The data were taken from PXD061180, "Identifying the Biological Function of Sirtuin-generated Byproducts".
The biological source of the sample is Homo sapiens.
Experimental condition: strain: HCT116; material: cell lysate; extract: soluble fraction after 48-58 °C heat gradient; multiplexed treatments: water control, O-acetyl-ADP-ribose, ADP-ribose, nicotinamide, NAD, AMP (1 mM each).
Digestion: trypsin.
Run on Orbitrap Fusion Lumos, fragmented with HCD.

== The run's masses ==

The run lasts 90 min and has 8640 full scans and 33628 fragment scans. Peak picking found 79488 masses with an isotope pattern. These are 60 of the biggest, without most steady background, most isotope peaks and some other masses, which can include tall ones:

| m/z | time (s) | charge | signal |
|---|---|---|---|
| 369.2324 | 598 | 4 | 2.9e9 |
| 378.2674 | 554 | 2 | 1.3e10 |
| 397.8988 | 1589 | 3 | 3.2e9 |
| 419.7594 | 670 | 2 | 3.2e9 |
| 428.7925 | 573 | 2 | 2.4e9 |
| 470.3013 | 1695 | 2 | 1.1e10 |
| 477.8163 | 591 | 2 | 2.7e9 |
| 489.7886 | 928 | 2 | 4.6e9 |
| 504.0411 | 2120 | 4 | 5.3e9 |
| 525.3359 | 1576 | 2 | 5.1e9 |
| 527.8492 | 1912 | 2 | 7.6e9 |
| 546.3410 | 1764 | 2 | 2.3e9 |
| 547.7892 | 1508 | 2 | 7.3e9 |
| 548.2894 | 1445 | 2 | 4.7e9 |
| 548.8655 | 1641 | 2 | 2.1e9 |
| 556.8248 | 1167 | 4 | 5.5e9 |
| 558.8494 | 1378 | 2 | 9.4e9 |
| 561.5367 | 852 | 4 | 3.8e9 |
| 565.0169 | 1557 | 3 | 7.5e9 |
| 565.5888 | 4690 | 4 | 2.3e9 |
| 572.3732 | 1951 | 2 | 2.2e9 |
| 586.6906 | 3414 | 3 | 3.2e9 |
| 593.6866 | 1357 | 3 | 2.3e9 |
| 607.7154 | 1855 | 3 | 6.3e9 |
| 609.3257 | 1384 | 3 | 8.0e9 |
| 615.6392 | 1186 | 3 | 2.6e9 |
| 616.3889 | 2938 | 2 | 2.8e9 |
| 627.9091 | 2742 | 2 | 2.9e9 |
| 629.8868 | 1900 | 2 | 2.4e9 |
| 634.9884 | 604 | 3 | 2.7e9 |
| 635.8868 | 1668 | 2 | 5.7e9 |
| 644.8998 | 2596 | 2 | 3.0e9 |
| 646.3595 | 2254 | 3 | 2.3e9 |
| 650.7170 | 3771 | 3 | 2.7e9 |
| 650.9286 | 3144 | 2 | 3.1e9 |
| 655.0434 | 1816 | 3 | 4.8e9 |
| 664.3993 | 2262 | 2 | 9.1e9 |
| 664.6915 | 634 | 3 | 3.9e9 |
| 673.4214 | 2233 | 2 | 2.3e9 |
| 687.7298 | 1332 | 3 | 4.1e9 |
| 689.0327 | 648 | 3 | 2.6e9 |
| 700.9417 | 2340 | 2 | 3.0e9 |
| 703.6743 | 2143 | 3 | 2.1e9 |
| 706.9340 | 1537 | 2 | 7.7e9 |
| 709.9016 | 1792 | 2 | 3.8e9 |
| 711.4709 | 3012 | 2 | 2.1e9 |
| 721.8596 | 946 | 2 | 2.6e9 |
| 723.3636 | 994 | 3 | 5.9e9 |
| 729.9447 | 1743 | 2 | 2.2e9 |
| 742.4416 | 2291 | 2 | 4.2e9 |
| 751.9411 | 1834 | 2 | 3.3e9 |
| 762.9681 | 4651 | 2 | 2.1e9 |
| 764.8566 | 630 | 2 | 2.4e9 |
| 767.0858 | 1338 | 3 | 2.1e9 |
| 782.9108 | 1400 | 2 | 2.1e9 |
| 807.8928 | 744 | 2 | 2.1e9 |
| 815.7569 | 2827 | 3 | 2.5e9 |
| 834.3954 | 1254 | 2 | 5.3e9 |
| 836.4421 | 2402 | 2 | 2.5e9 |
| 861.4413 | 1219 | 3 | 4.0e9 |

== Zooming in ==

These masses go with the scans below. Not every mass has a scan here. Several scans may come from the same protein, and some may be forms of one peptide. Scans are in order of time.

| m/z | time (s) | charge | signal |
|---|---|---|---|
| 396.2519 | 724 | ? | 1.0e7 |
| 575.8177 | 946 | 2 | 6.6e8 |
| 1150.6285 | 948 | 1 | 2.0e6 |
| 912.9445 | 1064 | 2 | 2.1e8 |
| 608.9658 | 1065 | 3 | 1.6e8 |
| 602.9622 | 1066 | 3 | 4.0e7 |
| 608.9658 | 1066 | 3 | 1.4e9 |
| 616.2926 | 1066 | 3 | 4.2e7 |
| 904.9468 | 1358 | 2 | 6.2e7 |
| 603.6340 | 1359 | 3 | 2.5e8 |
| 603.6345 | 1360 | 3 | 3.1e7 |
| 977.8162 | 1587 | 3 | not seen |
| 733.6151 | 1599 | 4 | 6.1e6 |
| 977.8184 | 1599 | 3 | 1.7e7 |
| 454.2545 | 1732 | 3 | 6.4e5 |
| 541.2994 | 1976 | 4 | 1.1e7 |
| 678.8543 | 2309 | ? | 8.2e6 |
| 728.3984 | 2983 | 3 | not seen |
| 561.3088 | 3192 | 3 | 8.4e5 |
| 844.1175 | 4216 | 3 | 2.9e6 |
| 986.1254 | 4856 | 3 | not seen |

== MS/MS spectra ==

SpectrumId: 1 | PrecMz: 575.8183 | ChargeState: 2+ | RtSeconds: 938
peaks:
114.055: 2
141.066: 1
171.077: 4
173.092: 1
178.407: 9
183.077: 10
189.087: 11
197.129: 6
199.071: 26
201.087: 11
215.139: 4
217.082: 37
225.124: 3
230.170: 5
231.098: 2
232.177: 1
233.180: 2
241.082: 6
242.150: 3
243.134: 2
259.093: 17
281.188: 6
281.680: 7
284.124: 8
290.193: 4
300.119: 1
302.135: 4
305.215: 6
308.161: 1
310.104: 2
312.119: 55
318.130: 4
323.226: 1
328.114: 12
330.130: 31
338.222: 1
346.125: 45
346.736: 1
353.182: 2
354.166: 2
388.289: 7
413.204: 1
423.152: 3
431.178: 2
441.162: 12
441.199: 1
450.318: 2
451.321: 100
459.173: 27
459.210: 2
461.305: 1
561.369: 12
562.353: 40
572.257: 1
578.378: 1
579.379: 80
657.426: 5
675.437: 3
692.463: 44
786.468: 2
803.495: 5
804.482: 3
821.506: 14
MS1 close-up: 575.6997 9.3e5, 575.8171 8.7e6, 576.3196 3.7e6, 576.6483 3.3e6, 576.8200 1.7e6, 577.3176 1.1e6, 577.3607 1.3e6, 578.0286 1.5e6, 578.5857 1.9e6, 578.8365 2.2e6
ID: [+42.0106]-ASEELQK[+304.2071]
Reliability: 99%
Other possibilities: none found
Identified fragments: 451.321 (y1) | 579.379 (y2) | 692.463 (y3) | 821.506 (y4) | 114.055 (b1) | 201.087 (b2) | 330.130 (b3) | 459.173 (b4) | 572.257 (b5) | 561.369 (y2-H2O) | 562.353 (y2-NH3) | 675.437 (y3-NH3) | 803.495 (y4-H2O) | 804.482 (y4-NH3) | 183.077 (b2-H2O) | 312.119 (b3-H2O) | 441.162 (b4-H2O) | 173.092 (a2) | 302.135 (a3) | 431.178 (a4) | 189.087 (int. SE-CO) | 199.071 (int. SE-H2O) | 215.139 (int. EL-CO) | 217.082 (int. SE) | 225.124 (int. EL-H2O) | 231.098 (int. EE-CO) | 241.082 (int. EE-H2O) | 242.150 (int. LQ) | 243.134 (int. EL) | 259.093 (int. EE) | 328.114 (int. SEE-H2O) | 346.125 (int. SEE) | 459.210 (int. SEEL) | 305.215 (whole tag)

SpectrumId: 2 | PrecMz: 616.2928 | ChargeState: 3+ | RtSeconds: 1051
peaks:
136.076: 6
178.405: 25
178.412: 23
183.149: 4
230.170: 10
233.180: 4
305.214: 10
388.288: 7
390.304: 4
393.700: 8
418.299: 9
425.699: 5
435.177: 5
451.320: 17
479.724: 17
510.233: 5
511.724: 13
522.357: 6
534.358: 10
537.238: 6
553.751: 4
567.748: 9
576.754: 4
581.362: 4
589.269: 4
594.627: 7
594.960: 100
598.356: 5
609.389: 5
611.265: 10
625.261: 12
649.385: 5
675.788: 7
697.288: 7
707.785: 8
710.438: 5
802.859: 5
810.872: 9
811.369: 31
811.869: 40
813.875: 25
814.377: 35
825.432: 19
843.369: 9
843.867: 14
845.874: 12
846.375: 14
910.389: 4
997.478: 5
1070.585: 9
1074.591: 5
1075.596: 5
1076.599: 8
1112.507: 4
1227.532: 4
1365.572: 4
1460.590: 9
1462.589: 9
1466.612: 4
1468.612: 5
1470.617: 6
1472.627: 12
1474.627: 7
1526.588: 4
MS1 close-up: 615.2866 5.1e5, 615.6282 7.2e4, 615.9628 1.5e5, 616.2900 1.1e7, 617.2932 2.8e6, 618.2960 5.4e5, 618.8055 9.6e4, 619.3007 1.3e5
ID: [+304.2071]-IYEDGDDDM[+15.9949]K[+304.2071] with a sodium ion in place of a proton (+21.982 Da) (unlocalised)
Reliability: 40%
Other possibilities: none found
Identified fragments: 451.320 (y1) | 598.356 (y2) | 425.699 (y4 2+) | 511.724 (y6 2+) | 418.299 (b1) | 581.362 (b2) | 825.432 (b4) | 997.478 (b6) | 534.358 (y2-CH4SO) | 649.385 (y3-CH4SO) | 393.700 (y4-CH4SO 2+) | 479.724 (y6-CH4SO 2+) | 1365.572 (y9-CH4SO) | 390.304 (a1) | 594.960 (p-CH4SO 3+) | 136.076 (imm Y) | 305.214 (whole tag)

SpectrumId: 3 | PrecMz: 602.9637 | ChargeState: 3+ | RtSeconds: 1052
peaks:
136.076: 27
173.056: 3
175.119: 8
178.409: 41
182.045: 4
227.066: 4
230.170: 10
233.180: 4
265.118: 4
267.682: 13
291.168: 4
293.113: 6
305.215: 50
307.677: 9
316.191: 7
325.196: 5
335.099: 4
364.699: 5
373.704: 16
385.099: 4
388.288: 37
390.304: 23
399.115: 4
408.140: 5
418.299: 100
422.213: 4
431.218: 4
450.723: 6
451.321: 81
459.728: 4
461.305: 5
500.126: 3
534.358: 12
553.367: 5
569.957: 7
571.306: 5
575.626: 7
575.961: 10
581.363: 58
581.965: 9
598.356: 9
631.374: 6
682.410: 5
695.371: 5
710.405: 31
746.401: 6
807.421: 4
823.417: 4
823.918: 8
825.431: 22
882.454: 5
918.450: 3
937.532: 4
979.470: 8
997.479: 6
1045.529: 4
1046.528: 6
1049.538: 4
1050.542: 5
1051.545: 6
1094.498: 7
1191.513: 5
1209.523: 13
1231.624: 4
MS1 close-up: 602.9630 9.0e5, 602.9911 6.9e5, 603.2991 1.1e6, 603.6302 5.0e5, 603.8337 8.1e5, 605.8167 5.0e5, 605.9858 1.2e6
ID: [+304.2071]-IYEDGDDD[-18.0106]M[+15.9949]K[+304.2071]
Reliability: 40%
Other possibilities: [+304.2071]-IYEDGDD[-18.0106]DM[+15.9949]K[+304.2071] (30%); [+304.2071]-IYEDGD[-18.0106]DDM[+15.9949]K[+304.2071] (20%)
Identified fragments (first sequence): 451.321 (y1) | 598.356 (y2) | 695.371 (y3) | 418.299 (b1) | 581.363 (b2) | 710.405 (b3) | 825.431 (b4) | 882.454 (b5) | 997.479 (b6) | 1209.523 (b8) | 534.358 (y2-CH4SO) | 291.168 (y2-NH3 2+) | 631.374 (y3-CH4SO) | 746.401 (y4-CH4SO) | 918.450 (y6-CH4SO) | 807.421 (b4-H2O) | 979.470 (b6-H2O) | 1094.498 (b7-H2O) | 1191.513 (b8-H2O) | 390.304 (a1) | 553.367 (a2) | 682.410 (a3) | 173.056 (int. DG) | 265.118 (int. YE-CO) | 293.113 (int. YE) | 385.099 (int. GDDD[-18.0106]) | 408.140 (int. YED) | 136.076 (imm Y) | 305.215 (whole tag)

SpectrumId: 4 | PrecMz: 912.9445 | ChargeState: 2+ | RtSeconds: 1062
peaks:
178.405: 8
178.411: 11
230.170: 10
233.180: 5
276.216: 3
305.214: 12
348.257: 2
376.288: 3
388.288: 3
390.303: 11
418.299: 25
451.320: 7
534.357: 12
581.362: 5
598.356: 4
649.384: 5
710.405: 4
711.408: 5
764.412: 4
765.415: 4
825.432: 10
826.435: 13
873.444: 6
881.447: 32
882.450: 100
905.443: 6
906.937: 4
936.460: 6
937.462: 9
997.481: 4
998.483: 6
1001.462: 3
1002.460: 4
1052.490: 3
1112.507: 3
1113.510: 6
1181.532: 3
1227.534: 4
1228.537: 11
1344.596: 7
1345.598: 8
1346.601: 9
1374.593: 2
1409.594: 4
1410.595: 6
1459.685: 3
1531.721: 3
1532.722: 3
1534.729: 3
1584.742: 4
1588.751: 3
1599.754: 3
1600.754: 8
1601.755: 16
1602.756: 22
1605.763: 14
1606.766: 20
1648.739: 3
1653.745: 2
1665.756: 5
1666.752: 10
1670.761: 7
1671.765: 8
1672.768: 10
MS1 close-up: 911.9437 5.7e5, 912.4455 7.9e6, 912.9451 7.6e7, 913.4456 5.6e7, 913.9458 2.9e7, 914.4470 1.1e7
ID: [+304.2071]-IYEDGDDDM[+15.9949]K[+304.2071]
Reliability: 99%
Other possibilities: none found
Identified fragments: 451.320 (y1) | 598.356 (y2) | 418.299 (b1) | 581.362 (b2) | 710.405 (b3) | 825.432 (b4) | 882.450 (b5) | 997.481 (b6) | 1112.507 (b7) | 1227.534 (b8) | 534.357 (y2-CH4SO) | 649.384 (y3-CH4SO) | 764.412 (y4-CH4SO) | 936.460 (y6-CH4SO) | 390.303 (a1) | 305.214 (whole tag)

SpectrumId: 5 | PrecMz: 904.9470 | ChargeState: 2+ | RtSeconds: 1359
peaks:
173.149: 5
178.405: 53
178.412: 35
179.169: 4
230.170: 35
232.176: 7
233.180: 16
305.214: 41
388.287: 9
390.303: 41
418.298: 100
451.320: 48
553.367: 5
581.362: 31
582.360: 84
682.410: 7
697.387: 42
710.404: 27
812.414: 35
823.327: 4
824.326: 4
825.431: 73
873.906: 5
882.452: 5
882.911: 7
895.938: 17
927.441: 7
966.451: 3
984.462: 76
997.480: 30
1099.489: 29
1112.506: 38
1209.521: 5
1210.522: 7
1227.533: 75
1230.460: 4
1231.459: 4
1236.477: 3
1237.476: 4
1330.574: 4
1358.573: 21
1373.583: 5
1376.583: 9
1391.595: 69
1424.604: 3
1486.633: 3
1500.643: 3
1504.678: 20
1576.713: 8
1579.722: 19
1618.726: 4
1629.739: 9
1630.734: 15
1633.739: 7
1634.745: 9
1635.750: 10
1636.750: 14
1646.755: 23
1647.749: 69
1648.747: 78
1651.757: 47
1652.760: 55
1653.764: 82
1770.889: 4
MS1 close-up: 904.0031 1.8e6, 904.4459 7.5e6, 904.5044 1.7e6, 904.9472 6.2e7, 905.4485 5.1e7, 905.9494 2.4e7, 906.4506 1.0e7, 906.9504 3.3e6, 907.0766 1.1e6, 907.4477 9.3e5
Compared with scan 4, this peptide measures about 15.99 Da lighter. The peaks in common include that scan's b2, b3, b4, b5, b6, b7, b8 and y1. Moved by the same mass: that scan's y2 to 582.360.
ID: [+304.2071]-IYEDGDDDMK[+304.2071]
Reliability: 99%
Other possibilities: none found
Identified fragments: 451.320 (y1) | 582.360 (y2) | 697.387 (y3) | 812.414 (y4) | 927.441 (y5) | 984.462 (y6) | 1099.489 (y7) | 1391.595 (y9) | 418.298 (b1) | 581.362 (b2) | 710.404 (b3) | 825.431 (b4) | 882.452 (b5) | 997.480 (b6) | 1112.506 (b7) | 1227.533 (b8) | 1358.573 (b9) | 966.451 (y6-H2O) | 1210.522 (y8-H2O) | 1373.583 (y9-H2O) | 1209.521 (b8-H2O) | 390.303 (a1) | 553.367 (a2) | 682.410 (a3) | 1330.574 (a9) | 895.938 (p-H2O 2+) | 305.214 (whole tag)

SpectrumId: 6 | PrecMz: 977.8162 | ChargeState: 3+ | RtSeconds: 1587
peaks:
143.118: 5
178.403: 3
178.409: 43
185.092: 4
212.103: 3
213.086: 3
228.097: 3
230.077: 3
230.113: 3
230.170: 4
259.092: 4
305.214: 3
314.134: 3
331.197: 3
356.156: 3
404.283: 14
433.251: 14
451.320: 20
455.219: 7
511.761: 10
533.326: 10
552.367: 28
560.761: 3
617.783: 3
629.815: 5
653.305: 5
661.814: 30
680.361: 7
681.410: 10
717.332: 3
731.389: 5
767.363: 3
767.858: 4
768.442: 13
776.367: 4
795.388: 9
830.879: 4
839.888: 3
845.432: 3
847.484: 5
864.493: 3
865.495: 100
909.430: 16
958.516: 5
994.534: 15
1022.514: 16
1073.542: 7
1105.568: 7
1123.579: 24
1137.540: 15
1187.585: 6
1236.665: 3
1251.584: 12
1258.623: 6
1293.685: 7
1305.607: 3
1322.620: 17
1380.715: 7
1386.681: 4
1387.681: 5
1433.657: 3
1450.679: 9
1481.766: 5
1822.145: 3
ID: [+304.2071]-VEM[+15.9949]DNLDNAQTSGIEEPSETK[+304.2071]
Reliability: 99%
Other possibilities: none found
Identified fragments: 451.320 (y1) | 552.367 (y2) | 681.410 (y3) | 768.442 (y4) | 865.495 (y5) | 433.251 (y5 2+) | 994.534 (y6) | 1123.579 (y7) | 1236.665 (y8) | 1293.685 (y9) | 1380.715 (y10) | 1481.766 (y11) | 404.283 (b1) | 533.326 (b2) | 680.361 (b3) | 795.388 (b4) | 909.430 (b5) | 1022.514 (b6) | 1137.540 (b7) | 1251.584 (b8) | 1322.620 (b9) | 1450.679 (b10) | 847.484 (y5-H2O) | 1105.568 (y7-H2O) | 731.389 (b4-CH4SO) | 845.432 (b5-CH4SO) | 958.516 (b6-CH4SO) | 1073.542 (b7-CH4SO) | 1187.585 (b8-CH4SO) | 1258.623 (b9-CH4SO) | 1305.607 (b9-NH3) | 1386.681 (b10-CH4SO) | 1433.657 (b10-NH3) | 185.092 (int. PS) | 212.103 (int. QT-H2O) | 230.077 (int. DN) | 230.113 (int. QT) | 259.092 (int. EE) | 314.134 (int. EPS) | 305.214 (whole tag) | 1387.681 (b10-CH4SO 13C)

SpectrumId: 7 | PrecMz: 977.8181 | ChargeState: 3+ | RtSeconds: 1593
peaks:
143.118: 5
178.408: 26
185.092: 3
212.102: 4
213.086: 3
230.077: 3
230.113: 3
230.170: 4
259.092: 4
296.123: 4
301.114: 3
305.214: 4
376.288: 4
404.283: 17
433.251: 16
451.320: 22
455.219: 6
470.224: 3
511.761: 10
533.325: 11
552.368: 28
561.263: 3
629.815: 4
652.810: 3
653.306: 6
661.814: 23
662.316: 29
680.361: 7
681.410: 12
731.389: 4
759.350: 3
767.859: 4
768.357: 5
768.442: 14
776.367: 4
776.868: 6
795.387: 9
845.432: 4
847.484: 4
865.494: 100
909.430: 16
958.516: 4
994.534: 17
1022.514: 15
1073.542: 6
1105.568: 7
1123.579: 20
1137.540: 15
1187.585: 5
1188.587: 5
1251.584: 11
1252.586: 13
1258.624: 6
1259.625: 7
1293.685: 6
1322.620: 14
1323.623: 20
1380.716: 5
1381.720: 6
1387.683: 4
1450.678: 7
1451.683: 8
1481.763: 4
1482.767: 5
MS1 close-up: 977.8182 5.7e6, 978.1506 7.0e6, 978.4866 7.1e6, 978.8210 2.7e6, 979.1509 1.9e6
Same precursor as scan 6 and at about the same time. Recurring here: scan 6's y4, y5, y5 2+, y6, y7, y9, y10 and y11.
ID: [+304.2071]-VEM[+15.9949]DNLDNAQTSGIEEPSETK[+304.2071]
Reliability: 99%
Other possibilities: none found
Identified fragments: 451.320 (y1) | 552.368 (y2) | 681.410 (y3) | 768.442 (y4) | 865.494 (y5) | 433.251 (y5 2+) | 994.534 (y6) | 1123.579 (y7) | 1293.685 (y9) | 1380.716 (y10) | 1481.763 (y11) | 404.283 (b1) | 533.325 (b2) | 680.361 (b3) | 795.387 (b4) | 909.430 (b5) | 1022.514 (b6) | 1137.540 (b7) | 1251.584 (b8) | 1322.620 (b9) | 1450.678 (b10) | 847.484 (y5-H2O) | 1105.568 (y7-H2O) | 731.389 (b4-CH4SO) | 845.432 (b5-CH4SO) | 958.516 (b6-CH4SO) | 1073.542 (b7-CH4SO) | 1187.585 (b8-CH4SO) | 1258.624 (b9-CH4SO) | 376.288 (a1) | 185.092 (int. PS) | 212.102 (int. QT-H2O) | 230.077 (int. DN) | 230.113 (int. QT) | 259.092 (int. EE) | 301.114 (int. DNA) | 305.214 (whole tag) | 1188.587 (b8-CH4SO 13C) | 1252.586 (b8 13C) | 1259.625 (b9-CH4SO 13C) | 1323.623 (b9 13C) | 1381.720 (y10 13C) | 1451.683 (b10 13C) | 1482.767 (y11 13C)

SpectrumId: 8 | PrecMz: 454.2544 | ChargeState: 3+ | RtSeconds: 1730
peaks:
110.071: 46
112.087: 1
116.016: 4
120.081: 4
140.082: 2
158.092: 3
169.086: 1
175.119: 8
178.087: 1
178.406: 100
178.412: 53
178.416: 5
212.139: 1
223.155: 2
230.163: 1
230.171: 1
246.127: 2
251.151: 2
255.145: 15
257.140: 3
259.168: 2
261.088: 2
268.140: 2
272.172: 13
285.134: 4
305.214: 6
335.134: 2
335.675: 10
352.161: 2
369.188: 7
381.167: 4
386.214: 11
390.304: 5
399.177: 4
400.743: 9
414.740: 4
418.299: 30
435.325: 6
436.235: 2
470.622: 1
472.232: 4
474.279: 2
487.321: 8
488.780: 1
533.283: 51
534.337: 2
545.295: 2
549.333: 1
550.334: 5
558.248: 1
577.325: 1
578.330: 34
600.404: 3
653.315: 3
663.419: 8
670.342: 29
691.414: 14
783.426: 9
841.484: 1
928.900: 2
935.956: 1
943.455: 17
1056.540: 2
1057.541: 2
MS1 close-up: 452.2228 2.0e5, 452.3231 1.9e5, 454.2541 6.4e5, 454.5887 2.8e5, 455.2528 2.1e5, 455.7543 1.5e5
ID: [+304.2071]-LC[+57.0215]LHFNPR
Reliability: 99%
Other possibilities: none found
Identified fragments: 175.119 (y1) | 272.172 (y2) | 386.214 (y3) | 533.283 (y4) | 670.342 (y5) | 335.675 (y5 2+) | 783.426 (y6) | 943.455 (y7) | 472.232 (y7 2+) | 418.299 (b1) | 578.330 (b2) | 691.414 (b3) | 414.740 (b4 2+) | 545.295 (b6 2+) | 158.092 (y1-NH3) | 255.145 (y2-NH3) | 369.188 (y3-NH3) | 653.315 (y5-NH3) | 390.304 (a1) | 550.334 (a2) | 663.419 (a3) | 223.155 (int. LH-CO) | 251.151 (int. LH) | 257.140 (int. HF-CO) | 285.134 (int. HF) | 399.177 (int. HFN) | 558.248 (int. C[+57.0215]LHF) | 110.071 (imm H) | 112.087 (imm R-NH3) | 120.081 (imm F) | 305.214 (whole tag)

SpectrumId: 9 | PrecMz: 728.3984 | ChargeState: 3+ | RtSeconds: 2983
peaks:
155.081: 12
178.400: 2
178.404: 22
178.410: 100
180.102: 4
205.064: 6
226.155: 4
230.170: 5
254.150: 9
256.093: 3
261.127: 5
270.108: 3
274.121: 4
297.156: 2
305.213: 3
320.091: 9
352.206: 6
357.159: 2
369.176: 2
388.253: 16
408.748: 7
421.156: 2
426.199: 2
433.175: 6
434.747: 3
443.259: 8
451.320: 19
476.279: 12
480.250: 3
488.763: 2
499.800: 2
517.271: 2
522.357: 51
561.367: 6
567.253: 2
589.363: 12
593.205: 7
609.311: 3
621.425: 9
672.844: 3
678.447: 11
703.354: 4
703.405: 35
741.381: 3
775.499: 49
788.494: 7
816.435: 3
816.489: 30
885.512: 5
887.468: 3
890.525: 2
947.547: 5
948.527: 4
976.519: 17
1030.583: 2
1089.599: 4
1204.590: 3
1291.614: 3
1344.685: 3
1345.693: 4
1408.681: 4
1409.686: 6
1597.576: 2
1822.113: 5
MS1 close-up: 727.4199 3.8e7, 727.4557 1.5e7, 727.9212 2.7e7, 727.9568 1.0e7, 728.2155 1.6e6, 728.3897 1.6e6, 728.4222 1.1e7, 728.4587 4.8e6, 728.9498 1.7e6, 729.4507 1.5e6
ID: [+304.2071]-GNINIC[+57.0215]LM[+15.9949]GDPGVAK[+304.2071]
Reliability: 99%
Other possibilities: none found
Identified fragments: 451.320 (y1) | 522.357 (y2) | 621.425 (y3) | 678.447 (y4) | 775.499 (y5) | 388.253 (y5 2+) | 890.525 (y6) | 947.547 (y7) | 476.279 (b2) | 589.363 (b3) | 703.405 (b4) | 816.489 (b5) | 976.519 (b6) | 1089.599 (b7) | 1408.681 (b10) | 1030.583 (y8-CH4SO) | 1344.685 (b10-CH4SO) | 561.367 (a3) | 788.494 (a5) | 948.527 (a6) | 155.081 (int. PG) | 205.064 (int. M[+15.9949]G) | 254.150 (int. PGV) | 261.127 (int. LM[+15.9949]) | 270.108 (int. GDP) | 274.121 (int. IC[+57.0215]) | 320.091 (int. M[+15.9949]GD) | 369.176 (int. DPGV) | 421.156 (int. C[+57.0215]LM[+15.9949]) | 433.175 (int. LM[+15.9949]GD) | 305.213 (whole tag) | 1345.693 (b10-CH4SO 13C) | 1409.686 (b10 13C)

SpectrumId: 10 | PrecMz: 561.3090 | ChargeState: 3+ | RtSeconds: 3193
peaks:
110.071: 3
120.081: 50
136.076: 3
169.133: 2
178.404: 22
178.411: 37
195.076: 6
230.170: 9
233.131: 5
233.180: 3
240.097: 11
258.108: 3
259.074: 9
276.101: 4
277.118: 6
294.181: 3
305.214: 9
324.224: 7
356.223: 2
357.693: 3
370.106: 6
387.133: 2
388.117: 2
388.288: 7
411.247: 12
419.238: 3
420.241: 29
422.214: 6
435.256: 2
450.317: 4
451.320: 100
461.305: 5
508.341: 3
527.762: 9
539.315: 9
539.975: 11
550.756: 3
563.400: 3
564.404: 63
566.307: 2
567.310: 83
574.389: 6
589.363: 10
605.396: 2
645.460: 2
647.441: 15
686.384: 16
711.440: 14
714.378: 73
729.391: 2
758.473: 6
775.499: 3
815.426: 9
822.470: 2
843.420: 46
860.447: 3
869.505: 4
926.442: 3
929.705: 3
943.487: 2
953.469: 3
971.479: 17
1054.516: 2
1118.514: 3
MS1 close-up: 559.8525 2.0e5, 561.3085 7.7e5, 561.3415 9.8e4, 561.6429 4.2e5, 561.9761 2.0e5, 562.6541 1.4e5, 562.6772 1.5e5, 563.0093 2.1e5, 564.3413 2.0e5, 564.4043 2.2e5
ID: [+304.2071]-DFFEQM[+15.9949]LK[+304.2071]
Reliability: 99%
Other possibilities: none found
Identified fragments: 451.320 (y1) | 564.404 (y2) | 711.440 (y3) | 356.223 (y3 2+) | 420.241 (b1) | 567.310 (b2) | 714.378 (b3) | 843.420 (b4) | 971.479 (b5) | 1118.514 (b6) | 647.441 (y3-CH4SO) | 324.224 (y3-CH4SO 2+) | 775.499 (y4-CH4SO) | 822.470 (y4-NH3) | 953.469 (b5-H2O) | 1054.516 (b6-CH4SO) | 539.315 (a2) | 686.384 (a3) | 815.426 (a4) | 943.487 (a5) | 539.975 (p-CH4SO 3+) | 240.097 (int. EQ-H2O) | 258.108 (int. EQ) | 276.101 (int. QM[+15.9949]) | 277.118 (int. FE) | 120.081 (imm F) | 305.214 (whole tag)

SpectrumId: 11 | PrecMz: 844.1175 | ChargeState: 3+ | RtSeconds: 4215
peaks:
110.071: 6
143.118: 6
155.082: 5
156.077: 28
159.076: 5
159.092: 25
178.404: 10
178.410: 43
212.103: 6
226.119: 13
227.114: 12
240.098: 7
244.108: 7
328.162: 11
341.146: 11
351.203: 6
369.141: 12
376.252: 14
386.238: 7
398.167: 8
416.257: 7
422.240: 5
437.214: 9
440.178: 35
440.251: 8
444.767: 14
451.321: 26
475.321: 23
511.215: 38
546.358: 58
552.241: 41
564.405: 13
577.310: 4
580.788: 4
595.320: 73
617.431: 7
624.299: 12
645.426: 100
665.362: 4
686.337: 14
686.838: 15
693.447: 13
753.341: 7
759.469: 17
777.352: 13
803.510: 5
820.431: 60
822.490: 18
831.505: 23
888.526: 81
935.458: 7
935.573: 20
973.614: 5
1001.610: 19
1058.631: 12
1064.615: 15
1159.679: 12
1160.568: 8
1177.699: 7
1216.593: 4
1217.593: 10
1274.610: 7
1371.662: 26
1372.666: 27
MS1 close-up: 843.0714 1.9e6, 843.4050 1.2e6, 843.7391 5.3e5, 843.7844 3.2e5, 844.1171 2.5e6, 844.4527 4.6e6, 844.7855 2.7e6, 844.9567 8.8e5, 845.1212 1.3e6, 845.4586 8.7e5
ID: [+304.2071]-AVAVWGIGTPGGPQDPQPGLTAH
Reliability: 99%
Other possibilities: none found
Identified fragments: 156.077 (y1) | 227.114 (y2) | 328.162 (y3) | 595.320 (y6) | 820.431 (y8) | 935.458 (y9) | 1160.568 (y11) | 580.788 (y11 2+) | 1217.593 (y12) | 1274.610 (y13) | 1371.662 (y14) | 686.337 (y14 2+) | 376.252 (b1) | 475.321 (b2) | 546.358 (b3) | 645.426 (b4) | 831.505 (b5) | 888.526 (b6) | 1001.610 (b7) | 1058.631 (b8) | 1159.679 (b9) | 577.310 (y6-H2O) | 617.431 (a4) | 803.510 (a5) | 973.614 (a7) | 155.082 (int. PG) | 159.076 (int. GT) | 212.103 (int. PGG) | 226.119 (int. PQ) | 244.108 (int. WG) | 341.146 (int. PQD) | 398.167 (int. GPQD) | 437.214 (int. PGGPQ) | 440.251 (int. PGLTA) | 552.241 (int. PGGPQD) | 110.071 (imm H) | 159.092 (imm W) | 686.838 (y14 2+ 13C) | 1372.666 (y14 13C)

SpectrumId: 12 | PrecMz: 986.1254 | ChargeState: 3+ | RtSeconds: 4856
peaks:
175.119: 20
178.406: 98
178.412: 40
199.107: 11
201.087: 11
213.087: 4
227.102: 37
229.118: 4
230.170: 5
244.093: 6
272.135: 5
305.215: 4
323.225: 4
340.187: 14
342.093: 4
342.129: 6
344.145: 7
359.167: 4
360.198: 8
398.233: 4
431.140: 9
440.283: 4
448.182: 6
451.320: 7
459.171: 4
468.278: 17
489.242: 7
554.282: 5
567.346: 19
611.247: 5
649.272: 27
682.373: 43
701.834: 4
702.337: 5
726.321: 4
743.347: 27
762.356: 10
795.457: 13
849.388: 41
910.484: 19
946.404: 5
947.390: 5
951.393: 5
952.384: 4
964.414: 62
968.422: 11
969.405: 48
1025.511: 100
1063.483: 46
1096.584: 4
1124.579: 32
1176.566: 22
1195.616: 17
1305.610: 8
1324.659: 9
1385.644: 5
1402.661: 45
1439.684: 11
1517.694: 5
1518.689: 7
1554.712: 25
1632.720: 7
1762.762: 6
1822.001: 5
ID: [+304.2071]-YVDLDDVAEDDPELVDSIC[+57.0215]ENAR
Reliability: 99%
Other possibilities: none found
Identified fragments: 175.119 (y1) | 360.198 (y3) | 489.242 (y4) | 649.272 (y5) | 762.356 (y6) | 849.388 (y7) | 964.414 (y8) | 1063.483 (y9) | 1176.566 (y10) | 1305.610 (y11) | 1402.661 (y12) | 701.834 (y12 2+) | 1517.694 (y13) | 1632.720 (y14) | 468.278 (b1) | 567.346 (b2) | 682.373 (b3) | 795.457 (b4) | 910.484 (b5) | 1025.511 (b6) | 1124.579 (b7) | 1195.616 (b8) | 1324.659 (b9) | 1439.684 (b10) | 1554.712 (b11) | 946.404 (y8-H2O) | 947.390 (y8-NH3) | 1385.644 (y12-NH3) | 440.283 (a1) | 1096.584 (a7) | 199.107 (int. PE-CO) | 201.087 (int. AE) | 213.087 (int. DP) | 227.102 (int. PE) | 229.118 (int. DL) | 244.093 (int. EN) | 340.187 (int. PEL) | 342.129 (int. DPE) | 344.145 (int. DLD) | 431.140 (int. AEDD) | 459.171 (int. DLDD) | 554.282 (int. PELVD) | 305.215 (whole tag) | 702.337 (y12 2+ 13C) | 1518.689 (y13 13C)

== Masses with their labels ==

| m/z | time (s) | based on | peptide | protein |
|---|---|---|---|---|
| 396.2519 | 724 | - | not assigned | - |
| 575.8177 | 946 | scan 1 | [+42.0106]-ASEELQK[+304.2071] | CACYBP |
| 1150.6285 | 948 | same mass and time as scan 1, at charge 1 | [+42.0106]-ASEELQK[+304.2071] | CACYBP |
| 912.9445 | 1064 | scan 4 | [+304.2071]-IYEDGDDDM[+15.9949]K[+304.2071] | CACYBP |
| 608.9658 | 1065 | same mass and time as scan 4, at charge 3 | [+304.2071]-IYEDGDDDM[+15.9949]K[+304.2071] | CACYBP |
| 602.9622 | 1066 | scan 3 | [+304.2071]-IYEDGDDD[-18.0106]M[+15.9949]K[+304.2071] (site uncertain) | CACYBP |
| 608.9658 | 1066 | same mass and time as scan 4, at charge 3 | [+304.2071]-IYEDGDDDM[+15.9949]K[+304.2071] | CACYBP |
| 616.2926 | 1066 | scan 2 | [+304.2071]-IYEDGDDDM[+15.9949]K[+304.2071], carrying a sodium ion in place of a proton (+21.982 Da) at an undetermined site (only a guess) | CACYBP, if the peptide is right |
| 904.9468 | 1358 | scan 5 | [+304.2071]-IYEDGDDDMK[+304.2071] | CACYBP |
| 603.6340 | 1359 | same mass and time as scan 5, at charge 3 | [+304.2071]-IYEDGDDDMK[+304.2071] | CACYBP |
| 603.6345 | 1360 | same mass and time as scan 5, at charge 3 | [+304.2071]-IYEDGDDDMK[+304.2071] | CACYBP |
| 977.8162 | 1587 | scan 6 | [+304.2071]-VEM[+15.9949]DNLDNAQTSGIEEPSETK[+304.2071] | RSF1 |
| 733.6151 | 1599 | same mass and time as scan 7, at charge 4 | [+304.2071]-VEM[+15.9949]DNLDNAQTSGIEEPSETK[+304.2071] | RSF1 |
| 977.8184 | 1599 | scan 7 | [+304.2071]-VEM[+15.9949]DNLDNAQTSGIEEPSETK[+304.2071] | RSF1 |
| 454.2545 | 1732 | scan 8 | [+304.2071]-LC[+57.0215]LHFNPR | LGALS1 |
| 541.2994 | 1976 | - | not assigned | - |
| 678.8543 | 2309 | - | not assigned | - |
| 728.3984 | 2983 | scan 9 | [+304.2071]-GNINIC[+57.0215]LM[+15.9949]GDPGVAK[+304.2071] | MCM7 |
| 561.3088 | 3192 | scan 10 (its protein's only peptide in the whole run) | [+304.2071]-DFFEQM[+15.9949]LK[+304.2071] | C12orf60 (rests on one peptide) |
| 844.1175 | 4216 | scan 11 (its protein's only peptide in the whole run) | [+304.2071]-AVAVWGIGTPGGPQDPQPGLTAH | WDR6 (rests on one peptide) |
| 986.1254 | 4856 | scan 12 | [+304.2071]-YVDLDDVAEDDPELVDSIC[+57.0215]ENAR | MCM7 |

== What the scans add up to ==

- Scans 1, 3, 4 and 5: 2 peptides of Calcyclin-binding protein (CACYBP, Q9HB71). These scans cover residues 2-8 and 198-207 of its 228 residues. Scan 2 may belong here too.
- Scans 9 and 12: 2 peptides of DNA replication licensing factor MCM7 (MCM7, P33993). These scans cover residues 49-71 and 373-387 of its 719 residues.